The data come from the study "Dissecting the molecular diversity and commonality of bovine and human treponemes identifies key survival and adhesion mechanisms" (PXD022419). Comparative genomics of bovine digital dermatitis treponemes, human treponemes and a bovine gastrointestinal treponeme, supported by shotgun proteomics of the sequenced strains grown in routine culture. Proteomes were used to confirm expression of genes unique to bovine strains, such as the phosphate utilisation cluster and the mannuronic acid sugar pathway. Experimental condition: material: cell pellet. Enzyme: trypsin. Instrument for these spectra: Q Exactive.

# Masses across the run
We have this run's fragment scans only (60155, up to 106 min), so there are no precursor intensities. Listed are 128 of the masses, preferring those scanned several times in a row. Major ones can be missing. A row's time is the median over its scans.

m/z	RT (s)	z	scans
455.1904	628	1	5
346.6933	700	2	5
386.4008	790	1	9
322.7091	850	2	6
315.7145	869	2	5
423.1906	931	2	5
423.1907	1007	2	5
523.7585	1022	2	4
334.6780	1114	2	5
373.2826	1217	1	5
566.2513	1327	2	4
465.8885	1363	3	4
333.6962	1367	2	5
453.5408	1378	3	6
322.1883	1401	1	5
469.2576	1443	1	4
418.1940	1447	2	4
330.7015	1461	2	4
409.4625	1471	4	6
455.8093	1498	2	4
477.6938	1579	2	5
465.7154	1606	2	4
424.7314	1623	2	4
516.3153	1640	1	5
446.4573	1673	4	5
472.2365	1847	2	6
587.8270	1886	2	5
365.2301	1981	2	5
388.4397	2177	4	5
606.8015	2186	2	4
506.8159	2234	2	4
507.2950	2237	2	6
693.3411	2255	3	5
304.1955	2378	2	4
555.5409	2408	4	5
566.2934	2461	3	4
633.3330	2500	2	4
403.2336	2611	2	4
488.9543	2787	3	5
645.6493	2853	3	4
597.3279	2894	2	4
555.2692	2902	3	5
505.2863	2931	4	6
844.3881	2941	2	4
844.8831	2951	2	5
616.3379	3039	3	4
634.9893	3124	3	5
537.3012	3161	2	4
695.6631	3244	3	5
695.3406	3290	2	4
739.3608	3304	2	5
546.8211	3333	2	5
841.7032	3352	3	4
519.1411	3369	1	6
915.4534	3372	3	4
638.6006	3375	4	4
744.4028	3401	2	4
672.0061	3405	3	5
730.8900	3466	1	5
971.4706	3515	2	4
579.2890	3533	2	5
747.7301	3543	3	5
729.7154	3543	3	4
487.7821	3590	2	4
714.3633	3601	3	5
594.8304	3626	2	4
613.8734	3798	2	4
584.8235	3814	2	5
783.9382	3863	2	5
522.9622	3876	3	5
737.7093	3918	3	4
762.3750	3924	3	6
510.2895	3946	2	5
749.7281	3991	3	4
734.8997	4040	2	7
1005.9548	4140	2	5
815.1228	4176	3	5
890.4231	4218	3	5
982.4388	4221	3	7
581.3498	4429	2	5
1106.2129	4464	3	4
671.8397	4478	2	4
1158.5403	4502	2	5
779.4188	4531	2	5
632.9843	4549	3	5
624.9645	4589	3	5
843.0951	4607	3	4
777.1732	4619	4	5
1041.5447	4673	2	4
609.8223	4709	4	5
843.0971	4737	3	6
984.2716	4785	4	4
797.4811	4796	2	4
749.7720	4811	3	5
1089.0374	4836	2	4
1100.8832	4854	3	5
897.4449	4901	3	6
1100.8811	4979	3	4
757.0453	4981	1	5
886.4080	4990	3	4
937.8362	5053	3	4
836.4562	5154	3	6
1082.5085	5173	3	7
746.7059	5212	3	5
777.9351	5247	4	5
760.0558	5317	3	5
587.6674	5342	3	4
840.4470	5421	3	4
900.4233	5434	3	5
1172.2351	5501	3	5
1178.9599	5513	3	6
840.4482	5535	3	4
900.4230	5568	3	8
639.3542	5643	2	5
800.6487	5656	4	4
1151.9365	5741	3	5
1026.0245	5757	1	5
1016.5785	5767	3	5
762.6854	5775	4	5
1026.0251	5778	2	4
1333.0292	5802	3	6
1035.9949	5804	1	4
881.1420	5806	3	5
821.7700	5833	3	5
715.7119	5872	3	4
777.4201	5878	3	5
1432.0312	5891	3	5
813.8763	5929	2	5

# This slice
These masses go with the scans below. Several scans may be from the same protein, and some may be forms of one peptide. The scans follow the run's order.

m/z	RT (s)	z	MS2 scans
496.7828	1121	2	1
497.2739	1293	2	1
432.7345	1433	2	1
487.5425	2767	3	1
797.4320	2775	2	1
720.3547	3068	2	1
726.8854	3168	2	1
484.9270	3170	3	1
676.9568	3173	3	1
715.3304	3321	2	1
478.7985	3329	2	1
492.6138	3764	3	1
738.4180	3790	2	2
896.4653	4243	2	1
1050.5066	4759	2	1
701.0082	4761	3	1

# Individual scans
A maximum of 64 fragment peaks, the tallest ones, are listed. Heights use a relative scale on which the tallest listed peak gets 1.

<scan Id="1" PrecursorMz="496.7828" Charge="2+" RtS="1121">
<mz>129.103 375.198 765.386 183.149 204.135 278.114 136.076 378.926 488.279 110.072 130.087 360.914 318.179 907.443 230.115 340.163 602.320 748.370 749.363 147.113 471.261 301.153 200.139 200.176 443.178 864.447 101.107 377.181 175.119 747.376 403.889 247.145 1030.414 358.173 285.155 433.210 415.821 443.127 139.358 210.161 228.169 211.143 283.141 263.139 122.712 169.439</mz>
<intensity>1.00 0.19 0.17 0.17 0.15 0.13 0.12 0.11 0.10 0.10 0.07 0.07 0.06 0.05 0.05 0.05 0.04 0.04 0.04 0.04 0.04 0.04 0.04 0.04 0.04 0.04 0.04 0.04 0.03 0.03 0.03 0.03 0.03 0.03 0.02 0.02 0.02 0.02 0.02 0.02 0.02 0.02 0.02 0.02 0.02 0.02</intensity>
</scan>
Candidates, best first:
- KVYNIGNGK [confident]
Interpreted peaks: y1 at 147.113, y2 at 204.135, y3 at 318.179, y4 at 375.198, y5 at 488.279, y6 at 602.320, y7 at 765.386, y8 at 864.447, b2 at 228.169, y1-H2O at 129.103, y1-NH3 at 130.087, y3-NH3 at 301.153, y4-NH3 at 358.173, y5-NH3 at 471.261, y7-NH3 at 748.370, b2-H2O at 210.161, b2-NH3 at 211.143, a1 at 101.107, a2 at 200.176, int(NIG) at 285.155, int(VYN) at 377.181, immonium Y at 136.076

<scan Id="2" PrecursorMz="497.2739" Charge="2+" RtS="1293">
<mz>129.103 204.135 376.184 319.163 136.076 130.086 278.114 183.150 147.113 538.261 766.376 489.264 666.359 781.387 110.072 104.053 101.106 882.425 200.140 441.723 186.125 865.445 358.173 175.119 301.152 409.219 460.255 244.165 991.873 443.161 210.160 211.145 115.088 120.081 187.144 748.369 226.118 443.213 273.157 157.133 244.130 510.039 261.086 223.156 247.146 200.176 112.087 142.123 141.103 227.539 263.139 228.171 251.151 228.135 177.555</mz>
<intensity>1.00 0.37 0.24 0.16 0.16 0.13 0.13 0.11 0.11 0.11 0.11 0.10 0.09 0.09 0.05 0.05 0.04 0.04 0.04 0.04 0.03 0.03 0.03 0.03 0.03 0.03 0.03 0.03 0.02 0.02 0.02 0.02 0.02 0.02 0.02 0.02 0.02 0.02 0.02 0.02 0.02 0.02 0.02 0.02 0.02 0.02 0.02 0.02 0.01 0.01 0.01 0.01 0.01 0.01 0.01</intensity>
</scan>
Relative to scan 1, this peptide measures about 0.98 Da heavier. Shared peaks include that scan's b2, y1 and y2. Moved by the same mass: scan 1's y3 to 319.163, y4 to 376.184, y5 to 489.264, y7 to 766.376, y8 to 865.445.
Candidates, best first:
- KVYNIGN(deam)GK [confident]
Interpreted peaks: y1 at 147.113, y2 at 204.135, y3 at 319.163, y4 at 376.184, y5 at 489.264, y7 at 766.376, y8 at 865.445, b2 at 228.171, y1-H2O at 129.103, y1-NH3 at 130.086, y2-H2O at 186.125, y3-H2O at 301.152, y4-H2O at 358.173, b2-H2O at 210.160, b2-NH3 at 211.145, a1 at 101.106, a2 at 200.176, immonium Y at 136.076

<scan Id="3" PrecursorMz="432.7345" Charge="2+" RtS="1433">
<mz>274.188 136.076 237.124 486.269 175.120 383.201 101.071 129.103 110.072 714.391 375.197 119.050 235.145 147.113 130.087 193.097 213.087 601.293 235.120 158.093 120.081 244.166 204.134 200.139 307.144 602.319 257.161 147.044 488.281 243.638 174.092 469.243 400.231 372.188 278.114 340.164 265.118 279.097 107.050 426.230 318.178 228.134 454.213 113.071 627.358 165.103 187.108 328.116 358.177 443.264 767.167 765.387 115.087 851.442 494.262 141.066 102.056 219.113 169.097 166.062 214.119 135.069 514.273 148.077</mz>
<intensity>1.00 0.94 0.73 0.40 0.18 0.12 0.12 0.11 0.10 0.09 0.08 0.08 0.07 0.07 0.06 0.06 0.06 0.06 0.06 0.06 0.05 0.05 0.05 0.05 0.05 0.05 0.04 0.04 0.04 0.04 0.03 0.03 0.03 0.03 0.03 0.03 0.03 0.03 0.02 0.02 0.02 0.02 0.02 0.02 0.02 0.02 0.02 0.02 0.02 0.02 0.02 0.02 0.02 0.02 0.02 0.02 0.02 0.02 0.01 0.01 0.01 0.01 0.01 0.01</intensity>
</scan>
Relative to scan 1, the neutral mass is about 128.10 Da lighter. Shared peaks include that scan's y1, y2, y3, y4, y5, y6 and y7.
Candidates, best first:
- VYNIGNGK [confident]
Interpreted peaks: y1 at 147.113, y2 at 204.134, y3 at 318.178, y4 at 375.197, y5 at 488.281, y6 at 602.319, y7 at 765.387, y7(2+) at 383.201, y1-H2O at 129.103, y1-NH3 at 130.087, y2-NH3 at 187.108, y4-NH3 at 358.177, a2 at 235.145, immonium Y at 136.076
Likely also present: YGEPHSLNPQR, 3+, precursor 433.22. Ions: y1 at 175.120, y3 at 400.231, y4 at 514.273, y5 at 627.358, y6 at 714.391, y7 at 851.442

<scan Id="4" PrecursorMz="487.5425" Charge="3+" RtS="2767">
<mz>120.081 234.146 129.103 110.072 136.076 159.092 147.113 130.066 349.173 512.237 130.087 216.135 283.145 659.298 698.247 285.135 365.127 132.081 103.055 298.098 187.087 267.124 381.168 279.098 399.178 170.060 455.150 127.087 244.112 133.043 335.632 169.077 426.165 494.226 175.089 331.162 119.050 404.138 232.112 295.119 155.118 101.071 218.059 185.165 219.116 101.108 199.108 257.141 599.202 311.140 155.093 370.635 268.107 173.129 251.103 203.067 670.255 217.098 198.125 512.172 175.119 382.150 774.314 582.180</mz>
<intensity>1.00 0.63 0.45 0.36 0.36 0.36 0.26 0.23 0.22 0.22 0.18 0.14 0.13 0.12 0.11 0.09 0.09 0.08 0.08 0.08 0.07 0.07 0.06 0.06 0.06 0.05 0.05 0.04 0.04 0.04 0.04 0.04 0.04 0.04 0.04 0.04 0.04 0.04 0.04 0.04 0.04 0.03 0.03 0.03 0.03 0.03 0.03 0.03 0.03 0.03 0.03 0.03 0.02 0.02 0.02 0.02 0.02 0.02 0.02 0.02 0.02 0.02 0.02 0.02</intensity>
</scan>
Candidates, best first:
- NFHC(cam)GWFYDSK [confident]
Interpreted peaks: y1 at 147.113, y2 at 234.146, y3 at 349.173, y3(2+) at 175.089, y4 at 512.237, y5 at 659.298, b3 at 399.178, y1-H2O at 129.103, y1-NH3 at 130.087, y2-H2O at 216.135, y3-H2O at 331.162, y4-H2O at 494.226, b3-H2O at 381.168, b3-NH3 at 382.150, b5-NH3 at 599.202, int(DS) at 203.067, int(C(cam)G) at 218.059, int(YD-CO) at 251.103, int(FH-CO) at 257.141, int(YD) at 279.098, int(FY-CO) at 283.145, int(FH) at 285.135, int(HC(cam)) at 298.098, int(FY) at 311.140, int(C(cam)GW) at 404.138, int(FYD) at 426.165, immonium K at 101.108, immonium H at 110.072, immonium F at 120.081, immonium C(cam) at 133.043, immonium Y at 136.076, immonium W at 159.092

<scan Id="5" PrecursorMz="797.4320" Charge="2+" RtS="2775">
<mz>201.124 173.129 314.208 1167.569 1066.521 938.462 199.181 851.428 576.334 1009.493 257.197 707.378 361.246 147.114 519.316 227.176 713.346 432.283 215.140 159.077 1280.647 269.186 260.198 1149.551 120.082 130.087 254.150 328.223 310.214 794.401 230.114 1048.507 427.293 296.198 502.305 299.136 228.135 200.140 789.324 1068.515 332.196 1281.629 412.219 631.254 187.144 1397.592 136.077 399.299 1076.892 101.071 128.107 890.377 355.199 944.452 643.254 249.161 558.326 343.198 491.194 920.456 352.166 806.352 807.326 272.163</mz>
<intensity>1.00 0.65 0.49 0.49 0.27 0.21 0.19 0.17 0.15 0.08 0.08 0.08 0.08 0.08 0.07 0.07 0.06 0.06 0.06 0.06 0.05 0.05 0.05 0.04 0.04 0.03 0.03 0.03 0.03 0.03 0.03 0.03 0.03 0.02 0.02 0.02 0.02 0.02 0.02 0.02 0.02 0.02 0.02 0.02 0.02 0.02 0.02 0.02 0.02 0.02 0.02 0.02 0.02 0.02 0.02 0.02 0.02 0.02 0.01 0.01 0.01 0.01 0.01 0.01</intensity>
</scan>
Candidates, best first:
- TVLITGASGSMGSATLK [confident]
Interpreted peaks: y1 at 147.114, y2 at 260.198, y3 at 361.246, y4 at 432.283, y5 at 519.316, y6 at 576.334, y7 at 707.378, y8 at 794.401, y9 at 851.428, y10 at 938.462, y11 at 1009.493, y12 at 1066.521, y13 at 1167.569, y14 at 1280.647, b2 at 201.124, b3 at 314.208, b4 at 427.293, y1-NH3 at 130.087, y6-H2O at 558.326, y10-H2O at 920.456, y12-H2O at 1048.507, y13-H2O at 1149.551, b3-H2O at 296.198, a2 at 173.129, a4 at 399.299, int(TG) at 159.077, int(IT-CO) at 187.144, int(LI-CO) at 199.181, int(IT) at 215.140, int(LI) at 227.176, int(TGA) at 230.114, int(ITG-H2O) at 254.150, int(ITG) at 272.163, int(LIT-H2O) at 310.214, int(LIT) at 328.223, int(ITGA) at 343.198

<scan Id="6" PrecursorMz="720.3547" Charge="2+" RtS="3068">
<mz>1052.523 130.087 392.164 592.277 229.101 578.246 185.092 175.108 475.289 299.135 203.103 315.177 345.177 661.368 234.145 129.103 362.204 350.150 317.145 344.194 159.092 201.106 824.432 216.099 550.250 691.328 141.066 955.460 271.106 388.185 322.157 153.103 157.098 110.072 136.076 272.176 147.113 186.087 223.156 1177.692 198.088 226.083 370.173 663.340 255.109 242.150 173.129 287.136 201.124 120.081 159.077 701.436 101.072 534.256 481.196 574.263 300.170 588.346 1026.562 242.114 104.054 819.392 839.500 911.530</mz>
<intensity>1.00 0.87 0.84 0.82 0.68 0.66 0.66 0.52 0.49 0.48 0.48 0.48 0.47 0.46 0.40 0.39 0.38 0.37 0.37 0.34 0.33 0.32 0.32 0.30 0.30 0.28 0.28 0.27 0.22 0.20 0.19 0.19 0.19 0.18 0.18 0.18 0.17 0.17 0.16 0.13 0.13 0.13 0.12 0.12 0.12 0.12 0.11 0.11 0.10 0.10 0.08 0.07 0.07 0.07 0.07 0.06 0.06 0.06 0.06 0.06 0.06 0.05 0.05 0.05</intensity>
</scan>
Candidates, best first:
- TTNAPMYWIQSK [confident]
Interpreted peaks: y1 at 147.113, y2 at 234.145, y3 at 362.204, y4 at 475.289, y5 at 661.368, y6 at 824.432, y8 at 1052.523, b2 at 203.103, b3 at 317.145, b4 at 388.185, y1-H2O at 129.103, y1-NH3 at 130.087, y3-H2O at 344.194, y3-NH3 at 345.177, b2-H2O at 185.092, b3-H2O at 299.135, b4-H2O at 370.173, a2 at 175.108, int(NA) at 186.087, int(TN-H2O) at 198.088, int(PM-CO) at 201.106, int(TN) at 216.099, int(PM) at 229.101, int(IQ) at 242.150, int(WI-CO) at 272.176, int(TNA) at 287.136, int(WI) at 300.170, int(YW-CO) at 322.157, int(YW) at 350.150, int(PMY) at 392.164, int(PMYW) at 578.246, int(PMYWI) at 691.328, int(PMYWIQ) at 819.392, immonium Q at 101.072, immonium M at 104.054, immonium Y at 136.076, immonium W at 159.092

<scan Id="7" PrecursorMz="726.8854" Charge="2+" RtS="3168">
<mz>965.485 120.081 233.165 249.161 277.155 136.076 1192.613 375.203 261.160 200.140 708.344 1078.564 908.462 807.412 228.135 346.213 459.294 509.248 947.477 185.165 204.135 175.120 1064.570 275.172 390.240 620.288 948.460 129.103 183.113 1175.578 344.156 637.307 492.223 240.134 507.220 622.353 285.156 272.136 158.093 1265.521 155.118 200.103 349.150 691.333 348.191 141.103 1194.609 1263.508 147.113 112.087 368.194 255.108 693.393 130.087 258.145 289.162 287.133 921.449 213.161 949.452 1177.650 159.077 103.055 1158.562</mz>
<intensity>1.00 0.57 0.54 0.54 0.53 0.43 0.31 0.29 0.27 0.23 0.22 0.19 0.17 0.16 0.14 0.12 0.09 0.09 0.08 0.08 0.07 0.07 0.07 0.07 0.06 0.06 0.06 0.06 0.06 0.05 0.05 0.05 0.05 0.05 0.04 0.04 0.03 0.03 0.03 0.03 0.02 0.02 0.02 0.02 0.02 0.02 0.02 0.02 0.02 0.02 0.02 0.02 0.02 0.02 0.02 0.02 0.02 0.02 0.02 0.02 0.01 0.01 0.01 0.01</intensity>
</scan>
Candidates, best first:
- FINIGTVAQYGNR [confident]
Interpreted peaks: y1 at 175.120, y2 at 289.162, y4 at 509.248, y5 at 637.307, y6 at 708.344, y7 at 807.412, y8 at 908.462, y9 at 965.485, y10 at 1078.564, y11 at 1192.613, b2 at 261.160, b3 at 375.203, y1-NH3 at 158.093, y2-NH3 at 272.136, y4-NH3 at 492.223, y9-H2O at 947.477, y9-NH3 at 948.460, y11-NH3 at 1175.578, a2 at 233.165, int(GT) at 159.077, int(AQ) at 200.103, int(IN-CO) at 200.140, int(IN) at 228.135, int(GTV-H2O) at 240.134, int(GTV) at 258.145, int(NIG) at 285.156, int(QYG) at 349.150, immonium R-NH3 at 112.087, immonium F at 120.081, immonium Y at 136.076
Likely also present: IYLVGTNAYIAAGK, 2+, precursor 727.41. Ions: y1 at 147.113, y2 at 204.135, y3 at 275.172, b2 at 277.155, b3 at 390.240, y5 at 459.294, y7 at 693.393, y11 at 1064.570

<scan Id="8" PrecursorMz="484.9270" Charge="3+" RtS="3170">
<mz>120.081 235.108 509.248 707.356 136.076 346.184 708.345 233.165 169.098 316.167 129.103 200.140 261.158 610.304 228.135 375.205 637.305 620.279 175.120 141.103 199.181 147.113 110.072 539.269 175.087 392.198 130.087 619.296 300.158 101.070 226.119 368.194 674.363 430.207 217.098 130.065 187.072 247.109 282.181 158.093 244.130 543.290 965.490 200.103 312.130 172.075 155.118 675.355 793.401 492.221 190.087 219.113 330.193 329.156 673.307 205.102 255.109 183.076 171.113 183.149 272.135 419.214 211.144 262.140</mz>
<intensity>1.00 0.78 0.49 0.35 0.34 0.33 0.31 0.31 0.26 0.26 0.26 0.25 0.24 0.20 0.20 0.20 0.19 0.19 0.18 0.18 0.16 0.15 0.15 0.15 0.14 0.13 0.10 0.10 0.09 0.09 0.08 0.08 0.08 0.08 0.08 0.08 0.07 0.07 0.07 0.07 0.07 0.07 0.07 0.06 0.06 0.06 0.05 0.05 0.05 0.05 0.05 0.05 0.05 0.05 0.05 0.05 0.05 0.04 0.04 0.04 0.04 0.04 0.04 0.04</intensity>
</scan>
The same neutral mass as scan 7, in a different charge state and at about the same time. Shared peaks include that scan's b2, b3, y1, y4, y5, y6 and y9.
Candidates, best first:
- FINIGTVAQYGNR [confident]
Interpreted peaks: y1 at 175.120, y3 at 346.184, y4 at 509.248, y5 at 637.305, y6 at 708.345, y9 at 965.490, b2 at 261.158, b3 at 375.205, y1-NH3 at 158.093, y2-NH3 at 272.135, y3-NH3 at 329.156, y4-NH3 at 492.221, y5-NH3 at 620.279, a2 at 233.165, int(IG) at 171.113, int(AQ) at 200.103, int(IN-CO) at 200.140, int(IN) at 228.135, immonium Q at 101.070, immonium F at 120.081, immonium Y at 136.076
Likely also present: DFPAFMNK, 2+, precursor 485.23. Ions: y1 at 147.113, y3 at 392.198, y4 at 539.269, y5 at 610.304, y6 at 707.356

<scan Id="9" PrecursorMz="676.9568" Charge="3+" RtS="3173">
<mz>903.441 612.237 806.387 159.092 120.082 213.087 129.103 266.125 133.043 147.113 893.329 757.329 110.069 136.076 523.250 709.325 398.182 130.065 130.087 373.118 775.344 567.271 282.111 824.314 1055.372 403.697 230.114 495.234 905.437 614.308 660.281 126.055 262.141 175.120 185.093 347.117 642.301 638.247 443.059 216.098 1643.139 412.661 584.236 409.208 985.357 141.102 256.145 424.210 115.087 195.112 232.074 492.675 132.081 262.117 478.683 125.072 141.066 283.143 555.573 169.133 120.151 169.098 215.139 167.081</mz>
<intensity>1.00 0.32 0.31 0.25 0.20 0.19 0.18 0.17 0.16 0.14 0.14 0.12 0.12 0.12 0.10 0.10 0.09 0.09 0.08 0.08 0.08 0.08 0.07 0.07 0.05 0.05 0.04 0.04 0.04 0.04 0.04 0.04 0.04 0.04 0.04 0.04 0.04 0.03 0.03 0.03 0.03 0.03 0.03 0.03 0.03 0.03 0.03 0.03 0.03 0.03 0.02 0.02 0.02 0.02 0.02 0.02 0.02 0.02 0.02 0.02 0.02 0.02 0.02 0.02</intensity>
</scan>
Candidates, best first:
- AGHWC(cam)PDC(cam)AAPPWNFDK [confident]
Interpreted peaks: y1 at 147.113, y2 at 262.141, y3 at 409.208, y4 at 523.250, y5 at 709.325, y6 at 806.387, y6(2+) at 403.697, y7 at 903.441, b3 at 266.125, b5 at 612.237, b7 at 824.314, b7(2+) at 412.661, b8(2+) at 492.675, b9 at 1055.372, y1-H2O at 129.103, y1-NH3 at 130.087, int(AP-CO) at 141.102, int(AP) at 169.098, int(PD-CO) at 185.093, int(PP) at 195.112, int(PD) at 213.087, int(C(cam)A) at 232.074, int(NF) at 262.117, int(WC(cam)) at 347.117, int(C(cam)PD) at 373.118, int(PWN) at 398.182, int(PPWN) at 495.234, int(PPWNF) at 642.301, int(PWNFD) at 660.281, int(PPWNFD) at 757.329, immonium H at 110.069, immonium F at 120.082, immonium C(cam) at 133.043, immonium W at 159.092

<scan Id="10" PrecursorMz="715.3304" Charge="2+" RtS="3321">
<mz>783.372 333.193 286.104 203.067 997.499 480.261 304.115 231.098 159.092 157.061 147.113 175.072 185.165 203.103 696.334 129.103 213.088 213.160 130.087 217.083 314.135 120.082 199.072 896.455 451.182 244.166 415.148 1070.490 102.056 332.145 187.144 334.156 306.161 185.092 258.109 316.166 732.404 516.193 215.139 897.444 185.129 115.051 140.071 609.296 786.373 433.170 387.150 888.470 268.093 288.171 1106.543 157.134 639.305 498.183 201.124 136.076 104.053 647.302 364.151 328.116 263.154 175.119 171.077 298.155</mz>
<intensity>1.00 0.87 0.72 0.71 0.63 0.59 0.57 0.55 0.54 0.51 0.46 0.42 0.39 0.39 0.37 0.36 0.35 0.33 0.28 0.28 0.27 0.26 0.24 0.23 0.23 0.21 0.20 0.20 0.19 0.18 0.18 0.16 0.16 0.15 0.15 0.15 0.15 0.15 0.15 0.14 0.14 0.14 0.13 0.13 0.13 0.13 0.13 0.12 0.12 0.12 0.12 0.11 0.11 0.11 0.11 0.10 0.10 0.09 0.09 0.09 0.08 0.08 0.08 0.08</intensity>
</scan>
Candidates, best first:
- SDTETLSSEFWK [confident]
Interpreted peaks: y1 at 147.113, y2 at 333.193, y3 at 480.261, y5 at 696.334, y6 at 783.372, y7 at 896.455, y8 at 997.499, b2 at 203.067, b3 at 304.115, y1-H2O at 129.103, y1-NH3 at 130.087, y2-NH3 at 316.166, b3-H2O at 286.104, b4-H2O at 415.148, b5-H2O at 516.193, a2 at 175.072, int(TL-CO) at 187.144, int(DT-H2O) at 199.072, int(LS) at 201.124, int(TE-CO) at 203.103, int(TE-H2O) at 213.088, int(TL) at 215.139, int(DT) at 217.083, int(TE) at 231.098, int(FW-CO) at 306.161, int(TET-H2O) at 314.135, int(TET) at 332.145, int(FW) at 334.156, int(SEF) at 364.151, int(SSEF) at 451.182, immonium E at 102.056, immonium F at 120.082, immonium W at 159.092

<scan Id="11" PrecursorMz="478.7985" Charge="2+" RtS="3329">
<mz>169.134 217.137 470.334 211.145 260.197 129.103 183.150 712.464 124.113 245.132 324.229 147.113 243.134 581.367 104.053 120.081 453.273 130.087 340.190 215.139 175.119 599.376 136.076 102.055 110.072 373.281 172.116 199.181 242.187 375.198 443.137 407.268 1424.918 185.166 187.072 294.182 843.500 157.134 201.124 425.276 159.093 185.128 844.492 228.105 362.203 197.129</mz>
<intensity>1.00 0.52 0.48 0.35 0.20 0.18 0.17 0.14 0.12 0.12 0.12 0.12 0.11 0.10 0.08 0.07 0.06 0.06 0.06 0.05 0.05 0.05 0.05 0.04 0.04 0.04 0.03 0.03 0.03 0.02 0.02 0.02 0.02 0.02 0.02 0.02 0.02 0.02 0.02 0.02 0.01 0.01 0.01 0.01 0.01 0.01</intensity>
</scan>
Candidates, best first:
- LMIEPLLK [confident]
Interpreted peaks: y1 at 147.113, y2 at 260.197, y3 at 373.281, y4 at 470.334, y5 at 599.376, y6 at 712.464, y7 at 843.500, b2 at 245.132, y1-H2O at 129.103, y1-NH3 at 130.087, y2-H2O at 242.187, y5-H2O at 581.367, a2 at 217.137, int(PL-CO) at 183.150, int(PL) at 211.145, int(IE-CO) at 215.139, int(IE) at 243.134, int(PLL) at 324.229, int(IEP) at 340.190, int(IEPL) at 453.273, immonium E at 102.055, immonium M at 104.053

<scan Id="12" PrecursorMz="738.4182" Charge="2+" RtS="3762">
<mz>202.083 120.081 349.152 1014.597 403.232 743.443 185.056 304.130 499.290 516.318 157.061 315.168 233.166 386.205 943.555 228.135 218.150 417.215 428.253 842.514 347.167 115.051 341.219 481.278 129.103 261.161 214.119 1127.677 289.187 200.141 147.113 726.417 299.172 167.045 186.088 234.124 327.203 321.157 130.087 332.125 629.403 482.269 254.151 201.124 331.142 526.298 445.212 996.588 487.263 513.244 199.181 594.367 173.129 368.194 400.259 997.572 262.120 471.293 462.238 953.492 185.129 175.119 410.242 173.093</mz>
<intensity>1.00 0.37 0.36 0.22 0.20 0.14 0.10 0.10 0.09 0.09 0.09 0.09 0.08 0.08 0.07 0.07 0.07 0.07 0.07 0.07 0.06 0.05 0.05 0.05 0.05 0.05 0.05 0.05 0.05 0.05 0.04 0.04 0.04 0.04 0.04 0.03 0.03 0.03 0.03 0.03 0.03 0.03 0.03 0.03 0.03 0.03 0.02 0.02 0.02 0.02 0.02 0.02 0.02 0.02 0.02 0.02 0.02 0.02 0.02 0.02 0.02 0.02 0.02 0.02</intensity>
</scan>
Candidates, best first:
- SNFLATVNLINAAK [confident]
Interpreted peaks: y1 at 147.113, y2 at 218.150, y3 at 289.187, y4 at 403.232, y5 at 516.318, y6 at 629.403, y7 at 743.443, y8 at 842.514, y9 at 943.555, y10 at 1014.597, y11 at 1127.677, b2 at 202.083, b3 at 349.152, b4 at 462.238, y1-H2O at 129.103, y1-NH3 at 130.087, y2-H2O at 200.141, y2-NH3 at 201.124, y4-NH3 at 386.205, y5-NH3 at 499.290, y7-NH3 at 726.417, y10-H2O at 996.588, y10-NH3 at 997.572, b2-NH3 at 185.056, b3-H2O at 331.142, b3-NH3 at 332.125, b4-NH3 at 445.212, a3 at 321.157, int(AT) at 173.093, int(LA) at 185.129, int(NA) at 186.088, int(VN) at 214.119, int(NL) at 228.135, int(FL-CO) at 233.166, int(NF-CO) at 234.124, int(FL) at 261.161, int(NF) at 262.120, int(INA) at 299.172, int(TVN) at 315.168, int(VNL) at 327.203, int(NLI) at 341.219, int(TVNL) at 428.253, immonium F at 120.081

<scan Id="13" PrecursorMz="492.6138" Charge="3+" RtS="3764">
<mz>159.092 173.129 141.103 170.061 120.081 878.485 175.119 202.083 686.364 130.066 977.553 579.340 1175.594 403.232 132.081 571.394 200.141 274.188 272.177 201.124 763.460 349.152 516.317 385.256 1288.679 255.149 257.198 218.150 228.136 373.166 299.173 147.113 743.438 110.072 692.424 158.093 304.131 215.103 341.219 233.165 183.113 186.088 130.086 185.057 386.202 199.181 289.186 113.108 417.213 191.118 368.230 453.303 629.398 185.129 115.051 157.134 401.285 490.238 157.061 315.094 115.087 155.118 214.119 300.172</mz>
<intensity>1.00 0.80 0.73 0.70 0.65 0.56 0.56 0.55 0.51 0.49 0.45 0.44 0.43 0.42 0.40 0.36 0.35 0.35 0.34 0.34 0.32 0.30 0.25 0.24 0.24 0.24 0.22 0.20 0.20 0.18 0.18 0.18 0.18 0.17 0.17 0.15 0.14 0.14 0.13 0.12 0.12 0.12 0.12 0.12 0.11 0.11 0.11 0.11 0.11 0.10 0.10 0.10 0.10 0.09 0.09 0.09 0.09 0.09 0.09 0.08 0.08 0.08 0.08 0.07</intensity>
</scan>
The same neutral mass as scan 12, in a different charge state and at about the same time. Shared peaks include that scan's b3, y1, y2, y3, y4, y5, y6 and y7.
Candidates, best first:
- SNFLATVNLINAAK [confident]
Interpreted peaks: y1 at 147.113, y2 at 218.150, y3 at 289.186, y4 at 403.232, y5 at 516.317, y6 at 629.398, y7 at 743.438, b2 at 202.083, b3 at 349.152, y1-NH3 at 130.086, y2-H2O at 200.141, y2-NH3 at 201.124, y4-NH3 at 386.202, b2-NH3 at 185.057, int(INA) at 299.173, int(NLI) at 341.219, immonium F at 120.081

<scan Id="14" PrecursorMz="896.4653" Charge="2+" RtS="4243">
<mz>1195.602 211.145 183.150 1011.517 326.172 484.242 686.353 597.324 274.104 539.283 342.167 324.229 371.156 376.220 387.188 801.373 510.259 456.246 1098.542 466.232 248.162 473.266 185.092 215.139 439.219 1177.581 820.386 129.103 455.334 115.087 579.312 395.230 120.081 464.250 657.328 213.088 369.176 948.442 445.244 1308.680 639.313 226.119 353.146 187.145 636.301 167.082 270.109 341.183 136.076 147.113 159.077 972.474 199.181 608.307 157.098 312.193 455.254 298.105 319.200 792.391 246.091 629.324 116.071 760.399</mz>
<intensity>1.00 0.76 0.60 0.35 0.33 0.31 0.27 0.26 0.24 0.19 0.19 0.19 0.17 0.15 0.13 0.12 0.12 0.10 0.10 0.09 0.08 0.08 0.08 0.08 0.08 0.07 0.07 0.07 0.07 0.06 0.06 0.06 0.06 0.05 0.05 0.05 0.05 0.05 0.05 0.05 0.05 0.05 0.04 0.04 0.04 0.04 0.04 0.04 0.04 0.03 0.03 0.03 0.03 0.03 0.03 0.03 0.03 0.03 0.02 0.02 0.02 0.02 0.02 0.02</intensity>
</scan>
Candidates, best first:
- TGDPLLPSPLDFYGATK [confident]
Interpreted peaks: y1 at 147.113, y2 at 248.162, y3 at 319.200, y4 at 376.220, y5 at 539.283, y6 at 686.353, y7 at 801.373, y9 at 1011.517, y10 at 1098.542, y11 at 1195.602, y12 at 1308.680, b2 at 159.077, b3 at 274.104, b4 at 371.156, b5 at 484.242, b6 at 597.324, y1-H2O at 129.103, y11-H2O at 1177.581, b4-H2O at 353.146, b5-H2O at 466.232, b6-H2O at 579.312, a5 at 456.246, int(PS-CO) at 157.098, int(PS-H2O) at 167.082, int(PL-CO) at 183.150, int(PS) at 185.092, int(PL) at 211.145, int(DP) at 213.088, int(GDP) at 270.109, int(PLL) at 324.229, int(DPL) at 326.172, int(LPSP) at 395.230, int(PSPLD) at 510.259, int(PLDFY) at 636.301, int(PSPLDF) at 657.328, immonium F at 120.081, immonium Y at 136.076

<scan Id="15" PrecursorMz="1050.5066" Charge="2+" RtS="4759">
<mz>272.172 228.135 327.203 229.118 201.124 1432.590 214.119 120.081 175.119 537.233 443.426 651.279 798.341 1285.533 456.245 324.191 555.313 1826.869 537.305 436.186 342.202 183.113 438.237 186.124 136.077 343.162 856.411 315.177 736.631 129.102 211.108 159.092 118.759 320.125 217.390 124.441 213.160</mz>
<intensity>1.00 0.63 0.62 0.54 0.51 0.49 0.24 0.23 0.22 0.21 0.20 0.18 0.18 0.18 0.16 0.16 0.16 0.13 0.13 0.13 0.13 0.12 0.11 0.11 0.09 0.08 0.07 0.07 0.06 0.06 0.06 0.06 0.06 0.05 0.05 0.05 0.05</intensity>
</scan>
Candidates, best first:
- EVLNVIFGDLSDFNTC(cam)EK [confident]
Interpreted peaks: y3 at 436.186, y4 at 537.233, y5 at 651.279, y6 at 798.341, y11 at 1285.533, y12 at 1432.590, b2 at 229.118, b3 at 342.202, b4 at 456.245, b5 at 555.313, y1-H2O at 129.102, b2-H2O at 211.108, b3-H2O at 324.191, b4-H2O at 438.237, b5-H2O at 537.305, a2 at 201.124, int(NV-CO) at 186.124, int(VL) at 213.160, int(NV) at 214.119, int(LN) at 228.135, int(FGD) at 320.125, int(VLN) at 327.203, immonium F at 120.081

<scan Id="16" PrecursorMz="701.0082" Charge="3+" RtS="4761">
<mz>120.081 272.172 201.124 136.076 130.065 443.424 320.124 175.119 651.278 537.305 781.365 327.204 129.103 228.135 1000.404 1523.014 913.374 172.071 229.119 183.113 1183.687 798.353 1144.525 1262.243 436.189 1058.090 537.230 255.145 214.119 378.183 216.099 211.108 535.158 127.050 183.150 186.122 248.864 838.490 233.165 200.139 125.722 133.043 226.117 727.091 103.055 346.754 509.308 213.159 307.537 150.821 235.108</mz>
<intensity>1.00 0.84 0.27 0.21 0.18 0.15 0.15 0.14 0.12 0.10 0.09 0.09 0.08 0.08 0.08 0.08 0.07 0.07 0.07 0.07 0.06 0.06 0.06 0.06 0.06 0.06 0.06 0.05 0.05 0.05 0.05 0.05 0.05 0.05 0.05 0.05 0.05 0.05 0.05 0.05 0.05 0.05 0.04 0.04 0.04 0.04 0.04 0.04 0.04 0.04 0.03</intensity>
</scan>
Candidates, best first:
- EVLNVIFGDLSDFNTC(cam)EK selected as M+1 [probable]
Interpreted peaks: y3 at 436.189, y4 at 537.230, y5 at 651.278, y6 at 798.353, y7 at 913.374, y8 at 1000.404, b2 at 229.119, y1-H2O at 129.103, b2-H2O at 211.108, b5-H2O at 537.305, a2 at 201.124, int(FGD) at 320.124, int(VLN) at 327.204, immonium F at 120.081, immonium C(cam) at 133.043

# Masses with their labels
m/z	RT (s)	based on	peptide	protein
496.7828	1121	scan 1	KVYNIGNGK	Uncharacterized protein (A0A0B7GT21)
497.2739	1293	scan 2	KVYNIGN(deam)GK	Uncharacterized protein (A0A0B7GT21)
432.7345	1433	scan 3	VYNIGNGK	Uncharacterized protein (A0A0B7GT21)
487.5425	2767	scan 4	NFHC(cam)GWFYDSK	Uncharacterized protein (A0A0B7GT21)
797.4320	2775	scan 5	TVLITGASGSMGSATLK	Uncharacterized protein (A0A0B7GT21)
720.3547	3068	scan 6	TTNAPMYWIQSK	Uncharacterized protein (A0A0B7GT21)
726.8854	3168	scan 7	FINIGTVAQYGNR	Uncharacterized protein (A0A0B7GT21)
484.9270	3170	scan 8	FINIGTVAQYGNR	Uncharacterized protein (A0A0B7GT21)
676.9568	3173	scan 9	AGHWC(cam)PDC(cam)AAPPWNFDK	Uncharacterized protein (A0A0B7GT21)
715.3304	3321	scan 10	SDTETLSSEFWK	Uncharacterized protein (A0A0B7GT21)
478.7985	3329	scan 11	LMIEPLLK	Uncharacterized protein (A0A0B7GT21)
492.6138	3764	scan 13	SNFLATVNLINAAK	Uncharacterized protein (A0A0B7GT21)
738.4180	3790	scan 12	SNFLATVNLINAAK	Uncharacterized protein (A0A0B7GT21)
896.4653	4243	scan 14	TGDPLLPSPLDFYGATK	Uncharacterized protein (A0A0B7GT21)
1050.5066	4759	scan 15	EVLNVIFGDLSDFNTC(cam)EK	Uncharacterized protein (A0A0B7GT21)
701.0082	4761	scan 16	EVLNVIFGDLSDFNTC(cam)EK selected as M+1	Uncharacterized protein (A0A0B7GT21)

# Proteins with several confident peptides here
- Scans 1, 2, 3, 4, 5, 6, 7, 8, 9, 10, 11, 12, 13, 14, 15 and 16: 12 peptides of Uncharacterized protein (TPHV1_20145, A0A0B7GT21, Treponema phagedenis). These scans cover residues 4-20, 53-70, 99-112, 122-134, 143-159, 225-245, 279-289, 329-348 and 467-483 of its 512 residues.